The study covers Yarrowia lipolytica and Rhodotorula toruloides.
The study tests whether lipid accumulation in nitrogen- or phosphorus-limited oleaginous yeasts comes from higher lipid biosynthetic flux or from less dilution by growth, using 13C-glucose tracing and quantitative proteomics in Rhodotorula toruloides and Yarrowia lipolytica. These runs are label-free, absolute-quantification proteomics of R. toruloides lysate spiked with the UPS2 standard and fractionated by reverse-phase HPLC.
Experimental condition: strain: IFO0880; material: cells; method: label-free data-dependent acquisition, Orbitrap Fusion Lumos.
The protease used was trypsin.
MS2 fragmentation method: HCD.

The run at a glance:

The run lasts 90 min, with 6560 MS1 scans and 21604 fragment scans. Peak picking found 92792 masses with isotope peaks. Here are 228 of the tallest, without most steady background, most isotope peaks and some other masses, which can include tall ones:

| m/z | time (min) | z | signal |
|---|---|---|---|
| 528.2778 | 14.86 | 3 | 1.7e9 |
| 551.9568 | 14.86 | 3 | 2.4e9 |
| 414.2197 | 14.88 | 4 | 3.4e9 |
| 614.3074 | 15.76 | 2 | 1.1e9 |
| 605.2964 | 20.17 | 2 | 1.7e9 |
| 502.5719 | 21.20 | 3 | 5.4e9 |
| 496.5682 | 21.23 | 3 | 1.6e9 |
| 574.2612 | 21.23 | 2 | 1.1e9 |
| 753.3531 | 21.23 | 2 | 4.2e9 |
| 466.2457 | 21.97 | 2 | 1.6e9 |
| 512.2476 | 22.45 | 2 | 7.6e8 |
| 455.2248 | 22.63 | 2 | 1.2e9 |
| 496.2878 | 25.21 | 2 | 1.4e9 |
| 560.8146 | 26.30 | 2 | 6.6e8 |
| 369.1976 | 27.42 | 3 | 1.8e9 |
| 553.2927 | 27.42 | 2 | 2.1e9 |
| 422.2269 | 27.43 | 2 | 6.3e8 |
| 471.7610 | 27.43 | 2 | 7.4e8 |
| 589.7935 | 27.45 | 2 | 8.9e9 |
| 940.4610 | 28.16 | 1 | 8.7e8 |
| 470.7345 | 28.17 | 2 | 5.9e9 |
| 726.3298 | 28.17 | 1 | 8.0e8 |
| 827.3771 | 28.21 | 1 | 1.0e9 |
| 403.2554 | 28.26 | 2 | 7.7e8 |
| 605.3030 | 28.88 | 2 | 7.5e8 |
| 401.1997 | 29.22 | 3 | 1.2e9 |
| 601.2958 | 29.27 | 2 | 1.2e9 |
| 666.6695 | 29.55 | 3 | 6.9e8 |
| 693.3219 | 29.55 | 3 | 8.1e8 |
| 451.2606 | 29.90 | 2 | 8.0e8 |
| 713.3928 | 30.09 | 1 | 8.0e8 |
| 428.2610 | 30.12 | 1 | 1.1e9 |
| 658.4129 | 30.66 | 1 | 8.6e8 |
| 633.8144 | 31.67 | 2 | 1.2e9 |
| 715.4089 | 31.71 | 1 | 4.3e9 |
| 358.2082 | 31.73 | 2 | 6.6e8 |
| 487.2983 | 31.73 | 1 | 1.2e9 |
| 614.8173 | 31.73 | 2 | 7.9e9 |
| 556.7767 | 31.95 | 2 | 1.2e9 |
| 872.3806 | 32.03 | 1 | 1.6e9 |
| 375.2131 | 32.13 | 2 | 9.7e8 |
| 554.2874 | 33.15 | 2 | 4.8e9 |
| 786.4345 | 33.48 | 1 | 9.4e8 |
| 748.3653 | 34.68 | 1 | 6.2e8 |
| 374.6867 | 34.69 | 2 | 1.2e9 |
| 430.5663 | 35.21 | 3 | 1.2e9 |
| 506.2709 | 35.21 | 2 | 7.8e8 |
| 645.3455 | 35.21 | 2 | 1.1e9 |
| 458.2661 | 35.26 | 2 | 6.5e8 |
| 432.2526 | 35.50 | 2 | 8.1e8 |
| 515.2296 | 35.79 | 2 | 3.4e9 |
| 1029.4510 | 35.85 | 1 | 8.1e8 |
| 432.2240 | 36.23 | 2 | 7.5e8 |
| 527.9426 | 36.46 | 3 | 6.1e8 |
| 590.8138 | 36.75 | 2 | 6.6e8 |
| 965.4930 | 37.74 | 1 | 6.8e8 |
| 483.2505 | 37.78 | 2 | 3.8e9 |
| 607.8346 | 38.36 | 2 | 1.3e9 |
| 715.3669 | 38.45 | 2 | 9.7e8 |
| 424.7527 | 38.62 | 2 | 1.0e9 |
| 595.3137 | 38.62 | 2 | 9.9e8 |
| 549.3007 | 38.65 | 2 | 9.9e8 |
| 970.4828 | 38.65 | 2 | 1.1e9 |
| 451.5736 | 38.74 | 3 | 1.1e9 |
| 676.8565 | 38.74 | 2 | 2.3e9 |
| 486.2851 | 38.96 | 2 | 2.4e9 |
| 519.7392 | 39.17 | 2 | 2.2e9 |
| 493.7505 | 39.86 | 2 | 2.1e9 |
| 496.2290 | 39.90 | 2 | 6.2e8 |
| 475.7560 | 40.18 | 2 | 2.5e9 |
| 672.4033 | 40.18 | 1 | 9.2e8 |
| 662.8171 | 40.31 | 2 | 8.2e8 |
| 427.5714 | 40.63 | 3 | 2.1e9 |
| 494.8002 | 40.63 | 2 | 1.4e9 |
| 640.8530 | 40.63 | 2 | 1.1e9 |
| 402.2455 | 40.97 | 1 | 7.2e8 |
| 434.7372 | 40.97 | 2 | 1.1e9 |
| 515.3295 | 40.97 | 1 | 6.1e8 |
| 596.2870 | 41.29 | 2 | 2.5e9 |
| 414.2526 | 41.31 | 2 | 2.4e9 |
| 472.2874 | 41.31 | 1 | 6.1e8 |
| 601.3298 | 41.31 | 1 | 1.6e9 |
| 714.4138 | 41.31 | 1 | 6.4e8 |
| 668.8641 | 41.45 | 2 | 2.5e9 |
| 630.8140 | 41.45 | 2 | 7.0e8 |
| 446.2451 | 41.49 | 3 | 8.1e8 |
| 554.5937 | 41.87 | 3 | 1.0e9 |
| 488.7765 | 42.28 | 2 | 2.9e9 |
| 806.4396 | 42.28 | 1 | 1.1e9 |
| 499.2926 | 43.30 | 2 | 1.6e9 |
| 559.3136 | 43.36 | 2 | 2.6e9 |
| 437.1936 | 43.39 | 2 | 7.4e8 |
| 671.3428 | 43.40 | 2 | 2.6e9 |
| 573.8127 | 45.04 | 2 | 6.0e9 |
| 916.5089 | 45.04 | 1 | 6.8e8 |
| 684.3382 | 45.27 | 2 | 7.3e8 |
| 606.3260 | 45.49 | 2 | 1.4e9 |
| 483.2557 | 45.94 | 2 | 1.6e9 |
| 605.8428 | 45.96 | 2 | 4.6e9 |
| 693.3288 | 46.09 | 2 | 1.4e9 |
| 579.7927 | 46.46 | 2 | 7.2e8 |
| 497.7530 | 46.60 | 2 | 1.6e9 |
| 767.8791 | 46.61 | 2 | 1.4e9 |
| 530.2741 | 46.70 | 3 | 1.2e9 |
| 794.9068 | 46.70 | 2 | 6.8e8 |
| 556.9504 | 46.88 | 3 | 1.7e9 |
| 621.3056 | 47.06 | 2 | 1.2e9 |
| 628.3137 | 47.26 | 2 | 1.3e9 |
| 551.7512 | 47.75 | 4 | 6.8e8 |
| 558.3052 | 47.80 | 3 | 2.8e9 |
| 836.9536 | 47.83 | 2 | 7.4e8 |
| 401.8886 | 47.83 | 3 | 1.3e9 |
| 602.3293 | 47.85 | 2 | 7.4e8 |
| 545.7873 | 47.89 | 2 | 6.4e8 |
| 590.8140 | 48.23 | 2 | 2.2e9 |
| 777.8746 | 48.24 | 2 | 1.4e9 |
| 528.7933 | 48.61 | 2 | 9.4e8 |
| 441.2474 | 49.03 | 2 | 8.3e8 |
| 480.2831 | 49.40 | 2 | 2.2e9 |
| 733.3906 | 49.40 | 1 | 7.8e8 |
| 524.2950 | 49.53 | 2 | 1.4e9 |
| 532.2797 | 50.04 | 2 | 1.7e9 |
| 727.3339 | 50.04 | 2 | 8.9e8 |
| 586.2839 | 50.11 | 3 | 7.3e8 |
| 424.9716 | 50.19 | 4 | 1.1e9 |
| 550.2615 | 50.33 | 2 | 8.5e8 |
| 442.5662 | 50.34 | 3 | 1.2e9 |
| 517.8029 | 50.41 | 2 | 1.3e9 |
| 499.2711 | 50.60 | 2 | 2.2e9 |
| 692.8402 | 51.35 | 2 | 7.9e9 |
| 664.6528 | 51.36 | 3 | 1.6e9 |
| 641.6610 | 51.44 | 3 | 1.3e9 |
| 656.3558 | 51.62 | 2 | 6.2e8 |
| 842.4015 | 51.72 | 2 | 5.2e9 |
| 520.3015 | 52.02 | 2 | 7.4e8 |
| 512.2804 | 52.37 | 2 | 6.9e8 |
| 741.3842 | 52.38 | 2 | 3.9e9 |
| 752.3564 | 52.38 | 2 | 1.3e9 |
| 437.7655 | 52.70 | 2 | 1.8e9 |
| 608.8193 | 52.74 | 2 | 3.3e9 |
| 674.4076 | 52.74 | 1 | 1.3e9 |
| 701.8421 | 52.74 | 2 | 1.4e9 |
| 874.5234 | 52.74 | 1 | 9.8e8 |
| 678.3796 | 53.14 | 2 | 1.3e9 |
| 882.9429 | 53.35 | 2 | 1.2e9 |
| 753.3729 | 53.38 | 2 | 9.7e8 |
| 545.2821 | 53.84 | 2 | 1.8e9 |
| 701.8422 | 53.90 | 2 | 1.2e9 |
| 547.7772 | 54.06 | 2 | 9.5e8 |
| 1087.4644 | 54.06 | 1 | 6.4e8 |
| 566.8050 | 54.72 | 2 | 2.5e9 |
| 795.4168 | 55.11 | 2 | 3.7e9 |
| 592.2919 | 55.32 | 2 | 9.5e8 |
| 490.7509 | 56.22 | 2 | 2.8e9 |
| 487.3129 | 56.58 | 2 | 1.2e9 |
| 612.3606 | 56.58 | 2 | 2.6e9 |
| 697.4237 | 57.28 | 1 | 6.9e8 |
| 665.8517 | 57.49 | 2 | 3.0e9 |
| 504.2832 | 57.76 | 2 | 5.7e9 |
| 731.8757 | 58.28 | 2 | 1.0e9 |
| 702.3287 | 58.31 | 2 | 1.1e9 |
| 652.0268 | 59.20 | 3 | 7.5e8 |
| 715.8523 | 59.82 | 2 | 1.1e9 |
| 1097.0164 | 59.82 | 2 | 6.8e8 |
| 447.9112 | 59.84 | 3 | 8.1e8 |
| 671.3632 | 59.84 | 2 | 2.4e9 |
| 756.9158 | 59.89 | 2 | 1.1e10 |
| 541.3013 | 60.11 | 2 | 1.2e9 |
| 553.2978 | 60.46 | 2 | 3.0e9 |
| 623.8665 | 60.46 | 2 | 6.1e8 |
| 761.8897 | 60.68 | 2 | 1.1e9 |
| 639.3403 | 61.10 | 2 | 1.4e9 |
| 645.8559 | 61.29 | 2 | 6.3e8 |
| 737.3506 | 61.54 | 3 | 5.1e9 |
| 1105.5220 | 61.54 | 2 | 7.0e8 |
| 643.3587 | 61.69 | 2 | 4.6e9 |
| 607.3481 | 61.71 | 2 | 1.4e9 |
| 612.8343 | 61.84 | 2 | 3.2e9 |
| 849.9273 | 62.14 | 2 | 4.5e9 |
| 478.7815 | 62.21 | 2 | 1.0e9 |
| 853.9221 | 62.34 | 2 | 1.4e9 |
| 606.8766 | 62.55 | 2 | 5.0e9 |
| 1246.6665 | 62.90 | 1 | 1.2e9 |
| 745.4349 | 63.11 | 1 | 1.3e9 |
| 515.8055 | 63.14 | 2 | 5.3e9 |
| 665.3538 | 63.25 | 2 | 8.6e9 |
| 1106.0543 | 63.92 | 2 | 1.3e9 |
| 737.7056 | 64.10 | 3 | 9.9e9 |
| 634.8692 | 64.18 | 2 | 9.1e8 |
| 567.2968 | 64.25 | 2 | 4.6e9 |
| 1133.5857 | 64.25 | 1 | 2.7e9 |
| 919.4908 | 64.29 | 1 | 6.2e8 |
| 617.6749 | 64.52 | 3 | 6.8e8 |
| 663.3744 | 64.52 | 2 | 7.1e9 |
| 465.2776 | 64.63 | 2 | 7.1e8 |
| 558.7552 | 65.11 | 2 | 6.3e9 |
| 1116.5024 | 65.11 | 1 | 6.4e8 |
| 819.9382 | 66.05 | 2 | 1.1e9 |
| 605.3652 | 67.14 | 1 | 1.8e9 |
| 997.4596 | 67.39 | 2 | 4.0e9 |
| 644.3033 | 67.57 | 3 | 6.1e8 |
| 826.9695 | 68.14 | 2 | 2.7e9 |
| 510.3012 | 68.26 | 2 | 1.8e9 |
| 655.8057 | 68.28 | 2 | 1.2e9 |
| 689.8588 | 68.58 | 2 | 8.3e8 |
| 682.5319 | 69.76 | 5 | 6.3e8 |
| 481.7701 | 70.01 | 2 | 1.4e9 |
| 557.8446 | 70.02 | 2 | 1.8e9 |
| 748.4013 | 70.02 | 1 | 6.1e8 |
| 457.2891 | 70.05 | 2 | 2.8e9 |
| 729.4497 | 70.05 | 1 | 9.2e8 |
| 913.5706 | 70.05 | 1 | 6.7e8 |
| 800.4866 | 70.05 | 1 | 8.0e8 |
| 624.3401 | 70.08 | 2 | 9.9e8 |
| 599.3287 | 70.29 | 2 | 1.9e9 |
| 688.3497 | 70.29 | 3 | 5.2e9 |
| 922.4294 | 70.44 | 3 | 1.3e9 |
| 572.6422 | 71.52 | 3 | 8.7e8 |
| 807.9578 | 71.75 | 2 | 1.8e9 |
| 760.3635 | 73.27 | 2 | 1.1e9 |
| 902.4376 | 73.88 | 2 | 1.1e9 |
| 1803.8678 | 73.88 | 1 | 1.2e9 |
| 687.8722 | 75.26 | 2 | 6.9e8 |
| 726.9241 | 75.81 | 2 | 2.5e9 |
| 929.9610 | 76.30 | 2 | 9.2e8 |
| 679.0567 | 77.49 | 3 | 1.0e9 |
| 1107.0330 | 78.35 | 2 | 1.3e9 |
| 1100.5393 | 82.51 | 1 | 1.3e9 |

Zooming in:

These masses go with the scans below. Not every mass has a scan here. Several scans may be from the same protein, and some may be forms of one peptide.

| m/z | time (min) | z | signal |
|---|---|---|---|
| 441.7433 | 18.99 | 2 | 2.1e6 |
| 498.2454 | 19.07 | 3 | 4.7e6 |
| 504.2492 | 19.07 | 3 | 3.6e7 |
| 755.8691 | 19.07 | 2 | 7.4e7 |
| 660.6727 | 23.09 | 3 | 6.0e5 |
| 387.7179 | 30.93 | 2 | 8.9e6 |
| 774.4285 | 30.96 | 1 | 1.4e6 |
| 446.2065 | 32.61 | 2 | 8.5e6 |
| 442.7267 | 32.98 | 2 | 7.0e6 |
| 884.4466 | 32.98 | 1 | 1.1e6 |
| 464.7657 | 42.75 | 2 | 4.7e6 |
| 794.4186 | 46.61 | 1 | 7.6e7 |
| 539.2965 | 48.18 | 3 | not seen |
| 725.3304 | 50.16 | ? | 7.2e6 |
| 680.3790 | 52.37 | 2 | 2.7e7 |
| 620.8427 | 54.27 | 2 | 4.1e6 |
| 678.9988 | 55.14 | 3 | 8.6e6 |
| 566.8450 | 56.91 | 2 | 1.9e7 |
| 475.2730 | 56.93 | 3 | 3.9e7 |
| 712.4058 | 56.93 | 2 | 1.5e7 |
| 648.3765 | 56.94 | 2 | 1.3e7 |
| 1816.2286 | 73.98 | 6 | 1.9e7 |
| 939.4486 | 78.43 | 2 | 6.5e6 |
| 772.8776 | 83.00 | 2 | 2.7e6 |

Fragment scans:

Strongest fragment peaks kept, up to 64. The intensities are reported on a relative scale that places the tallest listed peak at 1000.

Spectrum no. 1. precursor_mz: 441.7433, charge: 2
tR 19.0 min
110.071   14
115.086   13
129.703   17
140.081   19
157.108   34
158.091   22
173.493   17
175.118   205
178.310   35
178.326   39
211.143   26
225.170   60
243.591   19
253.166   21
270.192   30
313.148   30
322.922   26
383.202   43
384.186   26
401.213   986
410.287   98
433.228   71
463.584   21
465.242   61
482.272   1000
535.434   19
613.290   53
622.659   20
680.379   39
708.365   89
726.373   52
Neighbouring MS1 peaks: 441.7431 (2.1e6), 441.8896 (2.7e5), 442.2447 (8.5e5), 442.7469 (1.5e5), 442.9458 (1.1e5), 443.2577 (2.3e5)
Ions assigned: 175.118 -> y1 +R; 401.213 -> y3 +PE; 613.290 -> y5 +PD; 726.373 -> y6 +L; 270.192 -> b2 +RL; 482.272 -> b4 +PD; 708.365 -> b6 +PE; 157.108 -> y1-H2O; 158.091 -> y1-NH3; 383.202 -> y3-H2O; 384.186 -> y3-NH3; 253.166 -> b2-NH3; 465.242 -> b4-NH3; 433.228 -> prec-NH3++; 211.143 -> int LP
Putative peptide: RLPDPER
How sure: 98%

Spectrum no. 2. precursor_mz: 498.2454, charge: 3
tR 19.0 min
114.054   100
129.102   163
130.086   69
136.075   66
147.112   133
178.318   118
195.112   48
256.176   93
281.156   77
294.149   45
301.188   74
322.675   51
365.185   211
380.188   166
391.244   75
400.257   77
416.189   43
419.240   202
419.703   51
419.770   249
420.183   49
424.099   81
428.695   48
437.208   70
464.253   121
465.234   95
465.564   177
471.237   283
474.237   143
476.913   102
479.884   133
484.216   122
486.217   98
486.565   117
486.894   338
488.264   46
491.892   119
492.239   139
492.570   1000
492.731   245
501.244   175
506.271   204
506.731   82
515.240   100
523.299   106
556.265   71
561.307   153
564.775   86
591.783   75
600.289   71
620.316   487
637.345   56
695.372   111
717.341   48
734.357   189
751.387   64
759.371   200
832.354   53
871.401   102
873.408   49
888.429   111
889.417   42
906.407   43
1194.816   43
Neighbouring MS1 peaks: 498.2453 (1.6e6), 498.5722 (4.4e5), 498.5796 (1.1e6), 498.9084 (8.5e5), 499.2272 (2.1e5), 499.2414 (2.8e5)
Ions assigned: 147.112 -> y1 +K; 294.149 -> y2 +M(+15.99); 365.185 -> y3 +A; 464.253 -> y4 +V; 561.307 -> y5 +P; 281.156 -> y5++; 322.675 -> y6++ +T(-18.01); 759.371 -> y7 +D; 380.188 -> y7++; 873.408 -> y8 +N; 437.208 -> y8++; 256.176 -> b2 +RV; 419.240 -> b3 +Y; 506.271 -> b4 +S; 620.316 -> b5 +N; 734.357 -> b6 +N; 515.240 -> b9++ +DT(-18.01)P; 564.775 -> b10++ +V; 600.289 -> b11++ +A; 129.102 -> y1-H2O; 130.086 -> y1-NH3; 301.188 -> y3-CH4SO; 400.257 -> y4-CH4SO; 695.372 -> y7-CH4SO; 428.695 -> y8-NH3++; 488.264 -> b4-H2O; 832.354 -> b7-NH3; 416.189 -> b7-H2O++; 506.731 -> b9-NH3++; 556.265 -> b10-NH3++; 591.783 -> b11-NH3++; 391.244 -> a3; 476.913 -> prec-CH4SO+++; 492.239 -> prec-H2O+++; 492.570 -> prec-NH3+++; 136.075 -> imm. Y
Putative peptide: RVYSNNDT(-18.01)PVAM(+15.99)K
How sure: 75%
Alternative assignments: RVYSNND(-18.01)TPVAM(+15.99)K (15%)
Too few site-determining ions to place the modification firmly.

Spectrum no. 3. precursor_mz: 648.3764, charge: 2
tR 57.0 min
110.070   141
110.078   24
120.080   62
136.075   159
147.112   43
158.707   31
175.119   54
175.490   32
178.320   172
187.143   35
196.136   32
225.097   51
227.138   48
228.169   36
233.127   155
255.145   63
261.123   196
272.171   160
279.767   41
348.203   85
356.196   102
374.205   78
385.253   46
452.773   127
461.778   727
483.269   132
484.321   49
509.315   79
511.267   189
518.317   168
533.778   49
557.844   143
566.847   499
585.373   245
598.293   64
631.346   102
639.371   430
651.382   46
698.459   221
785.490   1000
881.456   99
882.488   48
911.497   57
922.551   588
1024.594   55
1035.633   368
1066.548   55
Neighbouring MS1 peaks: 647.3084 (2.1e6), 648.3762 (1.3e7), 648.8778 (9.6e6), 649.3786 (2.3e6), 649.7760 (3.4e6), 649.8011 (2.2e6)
Ions assigned: 175.119 -> y1 +R; 272.171 -> y2 +P; 385.253 -> y3 +I; 484.321 -> y4 +V; 585.373 -> y5 +T; 698.459 -> y6 +I; 785.490 -> y7 +S; 922.551 -> y8 +H; 461.778 -> y8++; 1035.633 -> y9 +L; 518.317 -> y9++; 566.847 -> y10++ +P; 261.123 -> b2 +YP; 374.205 -> b3 +L; 511.267 -> b4 +H; 598.293 -> b5 +S; 356.196 -> b6++ +I; 911.497 -> b8 +TV; 1024.594 -> b9 +I; 255.145 -> y2-NH3; 452.773 -> y8-H2O++; 509.315 -> y9-H2O++; 557.844 -> y10-H2O++; 233.127 -> a2; 483.269 -> a4; 639.371 -> prec-H2O++; 225.097 -> int HS; 348.203 -> int PLH; 110.070 -> imm. H; 136.075 -> imm. Y
Putative peptide: YPLHSITVIPR
How sure: 99%

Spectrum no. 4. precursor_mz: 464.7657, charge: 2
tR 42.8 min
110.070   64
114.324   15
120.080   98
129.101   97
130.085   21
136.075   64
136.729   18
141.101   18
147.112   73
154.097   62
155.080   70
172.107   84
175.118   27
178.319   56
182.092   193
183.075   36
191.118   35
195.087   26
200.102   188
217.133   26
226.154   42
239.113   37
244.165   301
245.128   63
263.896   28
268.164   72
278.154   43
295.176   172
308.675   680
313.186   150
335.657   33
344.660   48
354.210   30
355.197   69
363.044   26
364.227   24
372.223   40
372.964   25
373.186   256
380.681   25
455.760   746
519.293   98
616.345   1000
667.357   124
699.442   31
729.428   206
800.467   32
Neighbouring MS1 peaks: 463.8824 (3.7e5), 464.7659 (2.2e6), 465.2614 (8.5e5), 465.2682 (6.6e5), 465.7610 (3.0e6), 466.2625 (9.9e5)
Ions assigned: 147.112 -> y1 +K; 244.165 -> y2 +P; 372.223 -> y3 +Q; 519.293 -> y4 +F; 616.345 -> y5 +P; 308.675 -> y5++; 729.428 -> y6 +I; 800.467 -> y7 +A; 200.102 -> b2 +QA; 313.186 -> b3 +I; 129.101 -> y1-H2O; 130.085 -> y1-NH3; 226.154 -> y2-H2O; 354.210 -> y3-H2O; 355.197 -> y3-NH3; 182.092 -> b2-H2O; 183.075 -> b2-NH3; 295.176 -> b3-H2O; 667.357 -> b6-H2O; 172.107 -> a2; 455.760 -> prec-H2O++; 217.133 -> int PF-CO; 245.128 -> int PF; 373.186 -> int PFQ; 120.080 -> imm. F
Putative peptide: QAIPFQPK
How sure: 99%

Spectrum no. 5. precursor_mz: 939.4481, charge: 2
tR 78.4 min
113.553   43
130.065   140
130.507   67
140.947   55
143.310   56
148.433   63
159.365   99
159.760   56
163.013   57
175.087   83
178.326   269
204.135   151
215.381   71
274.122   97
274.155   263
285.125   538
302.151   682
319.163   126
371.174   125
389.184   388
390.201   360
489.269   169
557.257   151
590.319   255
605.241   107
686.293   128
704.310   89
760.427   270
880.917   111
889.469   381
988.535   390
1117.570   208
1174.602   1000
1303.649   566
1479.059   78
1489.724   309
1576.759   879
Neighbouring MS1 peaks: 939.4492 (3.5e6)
Ions assigned: 204.135 -> y2 +GK; 319.163 -> y3 +D; 390.201 -> y4 +A; 489.269 -> y5 +V; 590.319 -> y6 +T; 760.427 -> y8 +GL; 889.469 -> y9 +E; 988.535 -> y10 +V; 1117.570 -> y11 +E; 1174.602 -> y12 +G; 1303.649 -> y13 +E; 1489.724 -> y14 +W; 1576.759 -> y15 +S; 302.151 -> b2 +VW(+15.99); 389.184 -> b3 +S; 704.310 -> b5 +WE; 880.917 -> y16-H2O++; 371.174 -> b3-H2O; 557.257 -> b4-H2O; 686.293 -> b5-H2O; 274.155 -> a2; 274.122 -> int SW; 605.241 -> int W(+15.99)SWE
Putative peptide: VW(+15.99)SWEGEVEGLTVADGK
How sure: 75%

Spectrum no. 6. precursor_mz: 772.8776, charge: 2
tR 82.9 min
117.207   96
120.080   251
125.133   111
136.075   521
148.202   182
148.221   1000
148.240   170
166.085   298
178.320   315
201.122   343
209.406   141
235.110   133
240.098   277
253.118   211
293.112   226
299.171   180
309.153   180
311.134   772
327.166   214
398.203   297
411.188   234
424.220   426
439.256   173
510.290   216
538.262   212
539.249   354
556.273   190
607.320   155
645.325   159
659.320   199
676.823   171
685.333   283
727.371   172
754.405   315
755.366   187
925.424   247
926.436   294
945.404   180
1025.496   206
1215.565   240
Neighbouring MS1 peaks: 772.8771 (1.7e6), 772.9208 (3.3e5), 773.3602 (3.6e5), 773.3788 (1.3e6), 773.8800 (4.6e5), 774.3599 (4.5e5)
Ions assigned: no ion series assigned
Putative peptide: unassigned

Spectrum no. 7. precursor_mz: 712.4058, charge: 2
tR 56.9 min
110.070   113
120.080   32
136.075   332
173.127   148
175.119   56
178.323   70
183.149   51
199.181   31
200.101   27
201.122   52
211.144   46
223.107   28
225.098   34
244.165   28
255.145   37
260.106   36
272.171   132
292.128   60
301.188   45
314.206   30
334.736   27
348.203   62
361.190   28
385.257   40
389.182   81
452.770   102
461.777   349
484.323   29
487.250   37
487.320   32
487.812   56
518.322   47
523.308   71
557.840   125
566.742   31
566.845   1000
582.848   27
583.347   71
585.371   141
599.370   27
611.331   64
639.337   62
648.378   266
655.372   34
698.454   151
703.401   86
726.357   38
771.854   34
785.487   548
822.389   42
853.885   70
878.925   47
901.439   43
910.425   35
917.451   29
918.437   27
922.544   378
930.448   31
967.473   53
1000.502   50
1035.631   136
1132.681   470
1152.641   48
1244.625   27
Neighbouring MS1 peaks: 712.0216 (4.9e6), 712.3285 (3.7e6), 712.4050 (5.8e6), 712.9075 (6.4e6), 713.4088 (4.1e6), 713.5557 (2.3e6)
Against scan 3, the neutral mass is about 128.06 Da heavier. The two peak together, so the shorter may have broken off the longer in the ion source. The peaks in common include that scan's y5, y6, y7, y8, y8++, y9, y9++ and y10++. Moved by the same mass: that scan's b2 to 389.182 (b4 here), b5 to 726.357 (b7 here), b9 to 1152.641 (b11 here).
Ions assigned: 175.119 -> y1 +R; 272.171 -> y2 +P; 385.257 -> y3 +I; 484.323 -> y4 +V; 585.371 -> y5 +T; 698.454 -> y6 +I; 785.487 -> y7 +S; 922.544 -> y8 +H; 461.777 -> y8++; 1035.631 -> y9 +L; 518.322 -> y9++; 1132.681 -> y10 +P; 566.845 -> y10++; 648.378 -> y11++ +Y; 292.128 -> b3 +GAY; 389.182 -> b4 +P; 726.357 -> b7 +LHS; 1152.641 -> b11; 255.145 -> y2-NH3; 452.770 -> y8-H2O++; 557.840 -> y10-H2O++; 703.401 -> prec-H2O++; 173.127 -> int SI-CO; 183.149 -> int PL-CO; 201.122 -> int SI; 211.144 -> int PL; 225.098 -> int HS; 314.206 -> int ITV; 348.203 -> int PLH; 110.070 -> imm. H; 136.075 -> imm. Y
Putative peptide: GAYPLHSITVIPR
How sure: 99%

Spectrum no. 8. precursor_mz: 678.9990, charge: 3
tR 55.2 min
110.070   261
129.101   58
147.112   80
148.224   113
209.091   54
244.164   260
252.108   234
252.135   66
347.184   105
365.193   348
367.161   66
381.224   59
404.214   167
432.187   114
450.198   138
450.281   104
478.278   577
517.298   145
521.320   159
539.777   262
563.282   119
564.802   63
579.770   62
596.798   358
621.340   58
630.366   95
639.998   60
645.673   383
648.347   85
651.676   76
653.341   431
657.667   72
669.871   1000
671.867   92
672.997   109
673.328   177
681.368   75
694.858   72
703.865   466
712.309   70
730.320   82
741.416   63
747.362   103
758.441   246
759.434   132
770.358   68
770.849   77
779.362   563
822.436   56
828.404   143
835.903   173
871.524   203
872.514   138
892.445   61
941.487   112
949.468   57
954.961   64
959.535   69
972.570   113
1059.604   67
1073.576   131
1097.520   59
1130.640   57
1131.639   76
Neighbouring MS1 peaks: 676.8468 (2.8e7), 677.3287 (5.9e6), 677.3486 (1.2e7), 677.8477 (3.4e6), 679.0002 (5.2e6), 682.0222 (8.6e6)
Ions assigned: 147.112 -> y1 +K; 244.164 -> y2 +P; 381.224 -> y3 +H; 681.368 -> y6 +TAQ; 828.404 -> y7 +M(+15.99); 941.487 -> y8 +I; 539.777 -> y9++ +H; 596.798 -> y10++ +N; 653.341 -> y11++ +L; 703.865 -> y12++ +T; 779.362 -> y13++ +C(+47.98); 835.903 -> y14++ +I; 892.445 -> y15++ +L; 949.468 -> y16++ +N; 252.108 -> b2 +HN; 365.193 -> b3 +L; 478.278 -> b4 +I; 730.320 -> b6 +C(+47.98)T; 129.101 -> y1-H2O; 564.802 -> y10-CH4SO++; 621.340 -> y11-CH4SO++; 671.867 -> y12-CH4SO++; 694.858 -> y12-H2O++; 747.362 -> y13-CH4SO++; 770.358 -> y13-H2O++; 770.849 -> y13-NH3++; 347.184 -> b3-H2O; 712.309 -> b6-H2O; 450.281 -> a4; 657.667 -> prec-CH4SO+++; 672.997 -> prec-H2O+++; 673.328 -> prec-NH3+++; 110.070 -> imm. H
Putative peptide: HNLIC(+47.98)TLNHIM(+15.99)TAQHPK
How sure: 85%

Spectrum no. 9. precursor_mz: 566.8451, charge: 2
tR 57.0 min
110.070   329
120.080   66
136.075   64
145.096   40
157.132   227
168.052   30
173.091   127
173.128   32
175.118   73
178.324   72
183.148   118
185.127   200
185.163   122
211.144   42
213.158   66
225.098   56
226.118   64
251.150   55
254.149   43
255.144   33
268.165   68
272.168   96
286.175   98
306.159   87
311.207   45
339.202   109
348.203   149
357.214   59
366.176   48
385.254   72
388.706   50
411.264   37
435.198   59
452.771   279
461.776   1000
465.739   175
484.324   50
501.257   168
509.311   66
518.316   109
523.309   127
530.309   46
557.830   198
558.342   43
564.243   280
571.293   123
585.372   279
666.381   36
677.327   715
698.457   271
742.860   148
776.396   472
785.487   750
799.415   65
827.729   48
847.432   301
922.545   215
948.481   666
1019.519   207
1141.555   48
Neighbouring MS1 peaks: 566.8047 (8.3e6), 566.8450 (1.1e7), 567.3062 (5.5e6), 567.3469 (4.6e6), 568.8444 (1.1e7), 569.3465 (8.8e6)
Against scan 3, this peptide measures about 163.06 Da lighter. The two peak together, so the shorter may have broken off the longer in the ion source. Recurring here: scan 3's y3, y4, y5, y6, y7, y8, y8++ and y9++. Moved by the same mass: that scan's b3 to 211.144 (b2 here), b4 to 348.203 (b3 here).
Ions assigned: 175.118 -> y1 +R; 385.254 -> y3 +IP; 484.324 -> y4 +V; 585.372 -> y5 +T; 698.457 -> y6 +I; 785.487 -> y7 +S; 922.545 -> y8 +H; 461.776 -> y8++; 518.316 -> y9++ +L; 211.144 -> b2 +PL; 348.203 -> b3 +H; 255.144 -> y2-NH3; 452.771 -> y8-H2O++; 509.311 -> y9-H2O++; 530.309 -> b5-H2O; 183.148 -> a2; 185.163 -> int VI-CO; 213.158 -> int VI; 225.098 -> int HS; 251.150 -> int LH; 110.070 -> imm. H
Putative peptide: PLHSITVIPR
How sure: 99%

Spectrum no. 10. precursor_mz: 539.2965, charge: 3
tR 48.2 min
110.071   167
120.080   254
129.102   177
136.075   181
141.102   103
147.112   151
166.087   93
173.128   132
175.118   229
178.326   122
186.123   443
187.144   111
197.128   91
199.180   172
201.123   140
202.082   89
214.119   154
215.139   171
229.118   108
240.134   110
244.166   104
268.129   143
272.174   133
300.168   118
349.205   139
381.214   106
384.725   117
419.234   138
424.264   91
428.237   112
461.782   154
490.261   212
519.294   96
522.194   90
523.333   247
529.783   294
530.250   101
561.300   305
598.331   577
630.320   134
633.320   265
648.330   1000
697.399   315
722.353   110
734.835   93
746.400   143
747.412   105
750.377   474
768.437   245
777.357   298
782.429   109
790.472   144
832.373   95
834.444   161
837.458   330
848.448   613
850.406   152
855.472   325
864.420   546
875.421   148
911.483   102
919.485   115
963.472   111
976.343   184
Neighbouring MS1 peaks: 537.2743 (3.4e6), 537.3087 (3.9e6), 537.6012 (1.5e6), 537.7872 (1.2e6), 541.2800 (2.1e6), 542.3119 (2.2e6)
Ions assigned: 175.118 -> y1 +R; 490.261 -> y4 +TVD; 561.300 -> y5 +A; 648.330 -> y6 +S; 381.214 -> y7++ +I; 848.448 -> y8 +S; 919.485 -> y9 +A; 598.331 -> b5; 697.399 -> b6 +V; 349.205 -> b6++; 768.437 -> b7 +A; 384.725 -> b7++; 855.472 -> b8 +S; 428.237 -> b8++; 630.320 -> y6-H2O; 837.458 -> b8-H2O; 419.234 -> b8-H2O++; 519.294 -> b10-H2O++
Putative peptide: RLEAQVASISATVDR
How sure: 99%

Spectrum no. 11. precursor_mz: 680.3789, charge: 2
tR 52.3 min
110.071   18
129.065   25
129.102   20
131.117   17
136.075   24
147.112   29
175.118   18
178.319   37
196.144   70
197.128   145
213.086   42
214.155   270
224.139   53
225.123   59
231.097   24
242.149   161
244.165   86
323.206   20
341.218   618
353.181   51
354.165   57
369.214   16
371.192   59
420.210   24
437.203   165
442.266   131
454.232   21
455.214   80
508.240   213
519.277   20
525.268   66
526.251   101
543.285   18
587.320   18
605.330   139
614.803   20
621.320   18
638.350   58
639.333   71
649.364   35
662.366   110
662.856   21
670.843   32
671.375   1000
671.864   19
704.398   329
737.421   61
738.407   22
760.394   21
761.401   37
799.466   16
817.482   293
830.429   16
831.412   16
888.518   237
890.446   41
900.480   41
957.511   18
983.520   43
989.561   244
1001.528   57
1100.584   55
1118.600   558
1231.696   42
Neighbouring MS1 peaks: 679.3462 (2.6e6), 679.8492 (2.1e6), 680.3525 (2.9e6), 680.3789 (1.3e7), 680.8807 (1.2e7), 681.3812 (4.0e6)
Ions assigned: 147.112 -> y1 +K; 244.165 -> y2 +P; 341.218 -> y3 +P; 442.266 -> y4 +T; 605.330 -> y5 +Y; 704.398 -> y6 +V; 817.482 -> y7 +I; 888.518 -> y8 +A; 989.561 -> y9 +T; 1118.600 -> y10 +E; 1231.696 -> y11 +I; 242.149 -> b2 +QI; 371.192 -> b3 +E; 129.102 -> y1-H2O; 323.206 -> y3-H2O; 587.320 -> y5-H2O; 799.466 -> y7-H2O; 224.139 -> b2-H2O; 225.123 -> b2-NH3; 353.181 -> b3-H2O; 354.165 -> b3-NH3; 454.232 -> b4-H2O; 455.214 -> b4-NH3; 525.268 -> b5-H2O; 526.251 -> b5-NH3; 638.350 -> b6-H2O; 639.333 -> b6-NH3; 737.421 -> b7-H2O; 738.407 -> b7-NH3; 900.480 -> b8-H2O; 1001.528 -> b9-H2O; 214.155 -> a2; 671.375 -> prec-H2O++; 671.864 -> prec-NH3++; 213.086 -> int ET-H2O; 231.097 -> int ET; 136.075 -> imm. Y
Putative peptide: QIETAIVYTPPK
How sure: 99%

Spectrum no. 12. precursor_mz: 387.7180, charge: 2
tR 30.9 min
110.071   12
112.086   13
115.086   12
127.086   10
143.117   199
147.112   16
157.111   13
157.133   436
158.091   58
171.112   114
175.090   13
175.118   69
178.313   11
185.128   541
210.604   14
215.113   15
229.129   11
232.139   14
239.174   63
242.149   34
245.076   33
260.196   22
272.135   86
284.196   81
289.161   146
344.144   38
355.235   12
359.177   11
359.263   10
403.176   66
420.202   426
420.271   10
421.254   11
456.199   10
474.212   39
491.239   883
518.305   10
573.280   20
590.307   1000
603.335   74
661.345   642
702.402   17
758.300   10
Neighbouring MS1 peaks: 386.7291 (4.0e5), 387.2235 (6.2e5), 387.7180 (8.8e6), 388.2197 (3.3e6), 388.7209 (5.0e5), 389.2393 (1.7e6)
Ions assigned: 175.118 -> y1 +R; 232.139 -> y2 +G; 289.161 -> y3 +G; 420.202 -> y4 +M; 210.604 -> y4++; 491.239 -> y5 +A; 590.307 -> y6 +V; 661.345 -> y7 +A; 185.128 -> b2 +IA; 284.196 -> b3 +V; 355.235 -> b4 +A; 158.091 -> y1-NH3; 215.113 -> y2-NH3; 272.135 -> y3-NH3; 403.176 -> y4-NH3; 474.212 -> y5-NH3; 573.280 -> y6-NH3; 157.133 -> a2; 143.117 -> int AV-CO; 171.112 -> int AV; 242.149 -> int AVA; 112.086 -> imm. R-NH3
Putative peptide: IAVAMGGR
How sure: 99%

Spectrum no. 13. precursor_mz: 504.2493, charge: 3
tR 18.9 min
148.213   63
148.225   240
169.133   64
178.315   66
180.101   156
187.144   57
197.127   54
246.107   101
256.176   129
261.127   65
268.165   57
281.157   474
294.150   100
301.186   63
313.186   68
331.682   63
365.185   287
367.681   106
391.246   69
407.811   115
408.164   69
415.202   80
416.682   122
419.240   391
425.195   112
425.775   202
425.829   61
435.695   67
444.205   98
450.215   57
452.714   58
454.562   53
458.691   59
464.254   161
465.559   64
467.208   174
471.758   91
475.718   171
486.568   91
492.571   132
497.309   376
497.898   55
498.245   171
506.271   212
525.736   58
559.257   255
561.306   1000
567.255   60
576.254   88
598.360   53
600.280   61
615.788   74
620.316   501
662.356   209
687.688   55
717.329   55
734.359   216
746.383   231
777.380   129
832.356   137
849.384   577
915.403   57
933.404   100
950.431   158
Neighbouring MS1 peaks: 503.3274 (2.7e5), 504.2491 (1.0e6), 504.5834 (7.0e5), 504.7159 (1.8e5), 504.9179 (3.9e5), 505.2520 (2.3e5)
Ions assigned: 294.150 -> y2 +M(+15.99)K; 365.185 -> y3 +A; 464.254 -> y4 +V; 561.306 -> y5 +P; 281.157 -> y5++; 662.356 -> y6 +T; 331.682 -> y6++; 777.380 -> y7 +D; 256.176 -> b2 +RV; 419.240 -> b3 +Y; 506.271 -> b4 +S; 620.316 -> b5 +N; 734.359 -> b6 +N; 367.681 -> b6++; 849.384 -> b7 +D; 425.195 -> b7++; 950.431 -> b8 +T; 475.718 -> b8++; 301.186 -> y3-CH4SO; 497.309 -> y5-CH4SO; 717.329 -> b6-NH3; 832.356 -> b7-NH3; 416.682 -> b7-NH3++; 933.404 -> b8-NH3; 467.208 -> b8-NH3++; 391.246 -> a3; 498.245 -> prec-H2O+++; 169.133 -> int PV-CO; 197.127 -> int PV; 268.165 -> int PVA; 415.202 -> int PVAM(+15.99)
Putative peptide: RVYSNNDTPVAM(+15.99)K
How sure: 99%

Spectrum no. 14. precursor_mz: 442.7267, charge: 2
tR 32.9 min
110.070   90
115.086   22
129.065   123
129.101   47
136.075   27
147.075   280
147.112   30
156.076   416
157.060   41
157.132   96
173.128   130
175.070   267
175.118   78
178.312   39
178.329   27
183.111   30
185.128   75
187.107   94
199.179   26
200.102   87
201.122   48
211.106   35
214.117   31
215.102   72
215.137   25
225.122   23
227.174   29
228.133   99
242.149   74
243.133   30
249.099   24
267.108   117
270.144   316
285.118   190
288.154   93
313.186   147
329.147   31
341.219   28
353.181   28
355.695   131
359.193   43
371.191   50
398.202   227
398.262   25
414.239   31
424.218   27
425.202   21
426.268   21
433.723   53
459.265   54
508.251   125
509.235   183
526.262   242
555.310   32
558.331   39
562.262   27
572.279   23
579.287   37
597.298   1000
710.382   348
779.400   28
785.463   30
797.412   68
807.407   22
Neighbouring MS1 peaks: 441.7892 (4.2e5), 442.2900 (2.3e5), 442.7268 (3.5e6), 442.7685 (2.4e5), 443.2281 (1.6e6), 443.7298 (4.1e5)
Ions assigned: 156.076 -> y1 +H; 285.118 -> y2 +E; 398.202 -> y3 +L; 526.262 -> y4 +Q; 597.298 -> y5 +A; 710.382 -> y6 +L; 355.695 -> y6++; 797.412 -> y7 +S; 175.070 -> b2 +SS; 288.154 -> b3 +L; 359.193 -> b4 +A; 267.108 -> y2-H2O; 508.251 -> y4-H2O; 509.235 -> y4-NH3; 579.287 -> y5-H2O; 779.400 -> y7-H2O; 157.060 -> b2-H2O; 270.144 -> b3-H2O; 147.075 -> a2; 433.723 -> prec-H2O++; 157.132 -> int LA-CO; 173.128 -> int SL-CO; 183.111 -> int SL-H2O; 185.128 -> int LA; 200.102 -> int AQ; 201.122 -> int SL; 215.137 -> int LE-CO; 225.122 -> int LE-H2O; 242.149 -> int QL; 243.133 -> int LE; 313.186 -> int LAQ; 353.181 -> int QLE-H2O; 371.191 -> int QLE; 426.268 -> int LAQL; 110.070 -> imm. H
Putative peptide: SSLAQLEH
How sure: 99%

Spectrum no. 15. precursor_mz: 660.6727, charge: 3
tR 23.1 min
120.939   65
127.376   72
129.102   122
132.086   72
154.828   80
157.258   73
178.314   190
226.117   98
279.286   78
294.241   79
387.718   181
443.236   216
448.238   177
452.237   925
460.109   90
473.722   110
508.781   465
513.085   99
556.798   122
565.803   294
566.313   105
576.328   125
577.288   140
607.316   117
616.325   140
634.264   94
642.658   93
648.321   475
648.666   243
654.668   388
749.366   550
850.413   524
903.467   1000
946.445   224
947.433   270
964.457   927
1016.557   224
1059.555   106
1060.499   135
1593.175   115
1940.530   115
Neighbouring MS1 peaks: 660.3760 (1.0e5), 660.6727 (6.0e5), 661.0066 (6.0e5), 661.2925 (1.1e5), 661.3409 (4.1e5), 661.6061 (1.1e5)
Ions assigned: 448.238 -> y4; 577.288 -> y5 +E; 648.321 -> y6 +A; 749.366 -> y7 +T; 850.413 -> y8 +T; 964.457 -> y9 +N; 576.328 -> b6; 387.718 -> b8++ +PT; 903.467 -> b9 +E; 452.237 -> b9++; 1016.557 -> b10 +I; 508.781 -> b10++; 565.803 -> b11++ +N; 616.325 -> b12++ +T; 129.102 -> y1-H2O; 946.445 -> y9-H2O; 947.433 -> y9-NH3; 473.722 -> y9-H2O++; 1060.499 -> y10-NH3; 443.236 -> b9-H2O++; 556.798 -> b11-H2O++; 607.316 -> b12-H2O++; 654.668 -> prec-H2O+++
Putative peptide: KPVHGGPTEINTTAETAEK
How sure: 99%

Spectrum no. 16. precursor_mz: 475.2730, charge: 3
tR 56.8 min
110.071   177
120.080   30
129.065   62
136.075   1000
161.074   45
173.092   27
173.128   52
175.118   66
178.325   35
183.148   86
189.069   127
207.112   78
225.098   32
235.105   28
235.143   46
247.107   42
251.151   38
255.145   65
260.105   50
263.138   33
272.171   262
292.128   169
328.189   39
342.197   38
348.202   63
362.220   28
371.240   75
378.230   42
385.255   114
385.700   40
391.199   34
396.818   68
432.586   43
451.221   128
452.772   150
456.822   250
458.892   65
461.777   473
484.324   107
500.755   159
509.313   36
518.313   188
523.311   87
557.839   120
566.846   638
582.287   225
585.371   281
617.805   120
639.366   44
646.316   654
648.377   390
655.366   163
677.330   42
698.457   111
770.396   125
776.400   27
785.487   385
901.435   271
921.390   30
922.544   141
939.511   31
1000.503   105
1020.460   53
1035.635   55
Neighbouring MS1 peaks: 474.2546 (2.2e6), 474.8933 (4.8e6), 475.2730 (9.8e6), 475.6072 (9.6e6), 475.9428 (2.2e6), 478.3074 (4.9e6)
The same neutral mass as scan 7, in a different charge state and at about the same time. The peaks in common include that scan's y6, y7, y8, y8++, y9, y9++, y10++ and y11++.
Ions assigned: 175.118 -> y1 +R; 272.171 -> y2 +P; 385.255 -> y3 +I; 484.324 -> y4 +V; 585.371 -> y5 +T; 698.457 -> y6 +I; 785.487 -> y7 +S; 922.544 -> y8 +H; 461.777 -> y8++; 1035.635 -> y9 +L; 518.313 -> y9++; 566.846 -> y10++ +P; 378.230 -> y10+++; 648.377 -> y11++ +Y; 432.586 -> y11+++; 129.065 -> b2 +GA; 292.128 -> b3 +Y; 255.145 -> y2-NH3; 452.772 -> y8-H2O++; 509.313 -> y9-H2O++; 557.839 -> y10-H2O++; 639.366 -> y11-H2O++; 207.112 -> int AY-CO; 225.098 -> int HS; 235.105 -> int AY; 251.151 -> int LH; 348.202 -> int PLH; 110.071 -> imm. H; 136.075 -> imm. Y
Putative peptide: GAYPLHSITVIPR
How sure: 99%

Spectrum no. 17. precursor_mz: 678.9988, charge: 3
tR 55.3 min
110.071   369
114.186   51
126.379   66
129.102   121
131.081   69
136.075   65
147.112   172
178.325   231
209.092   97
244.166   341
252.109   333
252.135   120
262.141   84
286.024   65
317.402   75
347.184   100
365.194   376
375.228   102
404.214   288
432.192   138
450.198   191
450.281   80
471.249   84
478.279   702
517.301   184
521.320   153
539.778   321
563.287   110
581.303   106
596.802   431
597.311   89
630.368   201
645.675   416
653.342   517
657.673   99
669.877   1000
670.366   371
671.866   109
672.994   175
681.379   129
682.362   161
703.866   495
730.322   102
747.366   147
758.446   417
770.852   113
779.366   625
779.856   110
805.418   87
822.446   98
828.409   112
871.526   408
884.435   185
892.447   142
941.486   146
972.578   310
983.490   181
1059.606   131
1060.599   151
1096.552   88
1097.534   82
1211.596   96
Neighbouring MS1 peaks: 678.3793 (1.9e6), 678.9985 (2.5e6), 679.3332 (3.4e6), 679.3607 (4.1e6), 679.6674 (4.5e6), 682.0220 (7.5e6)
The same precursor as scan 8 and at about the same time. Shared peaks include scan 8's y7, y8, y9++, y10++, y11++, y12++, y13++ and y15++.
Ions assigned: 147.112 -> y1 +K; 244.166 -> y2 +P; 681.379 -> y6; 828.409 -> y7 +M(+15.99); 941.486 -> y8 +I; 471.249 -> y8++; 539.778 -> y9++ +H; 596.802 -> y10++ +N; 653.342 -> y11++ +L; 703.866 -> y12++ +T; 779.366 -> y13++ +C(+47.98); 892.447 -> y15++ +LI; 252.109 -> b2 +HN; 365.194 -> b3 +L; 478.279 -> b4 +I; 730.322 -> b6 +C(+47.98)T; 129.102 -> y1-H2O; 671.866 -> y12-CH4SO++; 747.366 -> y13-CH4SO++; 770.852 -> y13-NH3++; 347.184 -> b3-H2O; 450.281 -> a4; 657.673 -> prec-CH4SO+++; 672.994 -> prec-H2O+++; 110.071 -> imm. H
Putative peptide: HNLIC(+47.98)TLNHIM(+15.99)TAQHPK
How sure: 85%

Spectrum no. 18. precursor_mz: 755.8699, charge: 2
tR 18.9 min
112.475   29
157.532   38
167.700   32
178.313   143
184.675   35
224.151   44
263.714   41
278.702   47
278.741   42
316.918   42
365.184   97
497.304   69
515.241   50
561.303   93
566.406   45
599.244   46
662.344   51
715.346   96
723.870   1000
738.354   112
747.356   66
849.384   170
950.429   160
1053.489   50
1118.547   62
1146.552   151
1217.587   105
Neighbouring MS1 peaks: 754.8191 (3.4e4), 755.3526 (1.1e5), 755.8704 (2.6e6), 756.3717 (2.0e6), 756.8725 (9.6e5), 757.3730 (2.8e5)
The same neutral mass as scan 13, at another charge and at about the same time. Shared peaks include that scan's b7, b8, y3, y5 and y6.
Ions assigned: 365.184 -> y3 +AM(+15.99)K; 561.303 -> y5 +PV; 662.344 -> y6 +T; 849.384 -> b7; 950.429 -> b8 +T; 1146.552 -> b10 +PV; 1217.587 -> b11 +A; 497.304 -> y5-CH4SO; 515.241 -> b9-H2O++; 1118.547 -> a10; 723.870 -> prec-CH4SO++; 747.356 -> prec-NH3++
Putative peptide: RVYSNNDTPVAM(+15.99)K
How sure: 90%

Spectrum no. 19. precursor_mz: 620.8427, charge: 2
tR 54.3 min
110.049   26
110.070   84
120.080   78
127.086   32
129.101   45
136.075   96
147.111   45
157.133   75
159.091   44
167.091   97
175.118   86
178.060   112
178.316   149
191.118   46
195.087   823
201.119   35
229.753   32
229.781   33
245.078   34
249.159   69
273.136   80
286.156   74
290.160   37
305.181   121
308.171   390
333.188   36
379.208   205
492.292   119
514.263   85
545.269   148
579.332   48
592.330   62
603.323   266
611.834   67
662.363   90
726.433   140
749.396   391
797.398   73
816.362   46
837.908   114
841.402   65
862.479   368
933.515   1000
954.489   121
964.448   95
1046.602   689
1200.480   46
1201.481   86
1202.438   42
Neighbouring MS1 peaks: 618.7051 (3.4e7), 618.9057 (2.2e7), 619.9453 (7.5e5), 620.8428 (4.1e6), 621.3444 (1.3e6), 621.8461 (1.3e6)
Ions assigned: 175.118 -> y1 +R; 662.363 -> y5; 749.396 -> y6 +S; 862.479 -> y7 +L; 933.515 -> y8 +A; 1046.602 -> y9 +I; 592.330 -> y10++ +H; 195.087 -> b2 +GH; 308.171 -> b3 +I; 379.208 -> b4 +A; 492.292 -> b5 +L; 579.332 -> b6 +S; 290.160 -> b3-H2O; 167.091 -> a2; 611.834 -> prec-H2O++; 110.070 -> imm. H; 159.091 -> imm. W
Putative peptide: GHIALSSTWLR
How sure: 99%

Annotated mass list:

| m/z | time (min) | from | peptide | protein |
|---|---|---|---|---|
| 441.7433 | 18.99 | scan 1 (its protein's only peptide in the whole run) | RLPDPER | Cohesin-associated protein Pds5 (A0A2T0A261) (rests on one peptide) |
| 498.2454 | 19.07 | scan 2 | RVYSNNDT(-18.01)PVAM(+15.99)K (site uncertain) | Elongation factor 1-gamma 1 (A0A0K3CL51) |
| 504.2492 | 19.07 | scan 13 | RVYSNNDTPVAM(+15.99)K | Elongation factor 1-gamma 1 (A0A0K3CL51) |
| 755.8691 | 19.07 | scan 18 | RVYSNNDTPVAM(+15.99)K | Elongation factor 1-gamma 1 (A0A0K3CL51) |
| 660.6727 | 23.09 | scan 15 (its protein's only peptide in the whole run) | KPVHGGPTEINTTAETAEK | BY PROTMAP: gi|342320638|gb|EGU12577.1| Proteophosphoglycan ppg4 [Rhodotorula glutinis ATCC 204091] (A0A0K3C5Z4) (rests on one peptide) |
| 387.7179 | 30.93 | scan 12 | IAVAMGGR | BY PROTMAP: gi|472587738|gb|EMS25234.1| ATP-dependent metalloendopeptidase [Rhodosporidium toruloides NP11] gi|647398798|emb|CDR43032.1| RHTO0S07e06942g1_1 [Rhodosporidium toruloides] (A0A0K3CH93) |
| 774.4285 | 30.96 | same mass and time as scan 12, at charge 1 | IAVAMGGR | BY PROTMAP: gi|472587738|gb|EMS25234.1| ATP-dependent metalloendopeptidase [Rhodosporidium toruloides NP11] gi|647398798|emb|CDR43032.1| RHTO0S07e06942g1_1 [Rhodosporidium toruloides] (A0A0K3CH93) |
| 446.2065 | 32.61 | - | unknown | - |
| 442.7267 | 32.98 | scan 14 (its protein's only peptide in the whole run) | SSLAQLEH | Breast carcinoma amplified sequence 2 (A0A511KFP3) (rests on one peptide) |
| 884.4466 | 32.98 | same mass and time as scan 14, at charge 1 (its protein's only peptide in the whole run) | SSLAQLEH | Breast carcinoma amplified sequence 2 (A0A511KFP3) (rests on one peptide) |
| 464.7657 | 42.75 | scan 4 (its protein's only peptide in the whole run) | QAIPFQPK | ATP-dependent DNA helicase (A0A2T0ADK1) (rests on one peptide) |
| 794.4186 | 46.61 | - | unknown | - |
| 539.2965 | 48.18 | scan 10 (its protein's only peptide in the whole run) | RLEAQVASISATVDR | Kinetochore protein NDC80 (A0A0K3CC27) (rests on one peptide) |
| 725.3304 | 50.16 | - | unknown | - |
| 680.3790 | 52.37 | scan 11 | QIETAIVYTPPK | Elongation factor 1-gamma 1 (A0A0K3CL51) |
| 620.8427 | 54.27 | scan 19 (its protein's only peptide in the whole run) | GHIALSSTWLR | Putative lipid metabolism-related protein (A0A0K3CEQ7) (rests on one peptide) |
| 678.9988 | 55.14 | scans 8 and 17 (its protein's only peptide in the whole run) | HNLIC(+47.98)TLNHIM(+15.99)TAQHPK | Putative 50s ribosomal protein l19 (A0A0K3CG46) (rests on one peptide) |
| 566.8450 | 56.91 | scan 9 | PLHSITVIPR | BY PROTMAP: gi|472587738|gb|EMS25234.1| ATP-dependent metalloendopeptidase [Rhodosporidium toruloides NP11] gi|647398798|emb|CDR43032.1| RHTO0S07e06942g1_1 [Rhodosporidium toruloides] (A0A0K3CH93) |
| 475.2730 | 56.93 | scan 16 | GAYPLHSITVIPR | BY PROTMAP: gi|472587738|gb|EMS25234.1| ATP-dependent metalloendopeptidase [Rhodosporidium toruloides NP11] gi|647398798|emb|CDR43032.1| RHTO0S07e06942g1_1 [Rhodosporidium toruloides] (A0A0K3CH93) |
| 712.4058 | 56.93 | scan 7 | GAYPLHSITVIPR | BY PROTMAP: gi|472587738|gb|EMS25234.1| ATP-dependent metalloendopeptidase [Rhodosporidium toruloides NP11] gi|647398798|emb|CDR43032.1| RHTO0S07e06942g1_1 [Rhodosporidium toruloides] (A0A0K3CH93) |
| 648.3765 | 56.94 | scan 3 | YPLHSITVIPR | BY PROTMAP: gi|472587738|gb|EMS25234.1| ATP-dependent metalloendopeptidase [Rhodosporidium toruloides NP11] gi|647398798|emb|CDR43032.1| RHTO0S07e06942g1_1 [Rhodosporidium toruloides] (A0A0K3CH93) |
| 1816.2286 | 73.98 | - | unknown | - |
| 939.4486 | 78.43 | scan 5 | VW(+15.99)SWEGEVEGLTVADGK (uncertain) | Elongation factor 1-gamma 1 (A0A0K3CL51), if the peptide is right |
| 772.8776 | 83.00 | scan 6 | unknown | - |

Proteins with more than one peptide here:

- Scans 2, 11, 13 and 18: 2 peptides of Elongation factor 1-gamma 1 (FGENESH: predicted gene_11.40, A0A0K3CL51). These scans cover residues 208-219 and 273-285 of its 408 residues. Scan 5 may belong here too.
- Scans 3, 7, 9, 12 and 16: 4 peptides of BY PROTMAP: gi|472587738|gb|EMS25234.1| ATP-dependent metalloendopeptidase [Rhodosporidium toruloides NP11] gi|647398798|emb|CDR43032.1| RHTO0S07e06942g1_1 [Rhodosporidium toruloides] (FGENESH: predicted gene_7.218, A0A0K3CH93). These scans cover residues 631-643 and 670-677 of its 798 residues.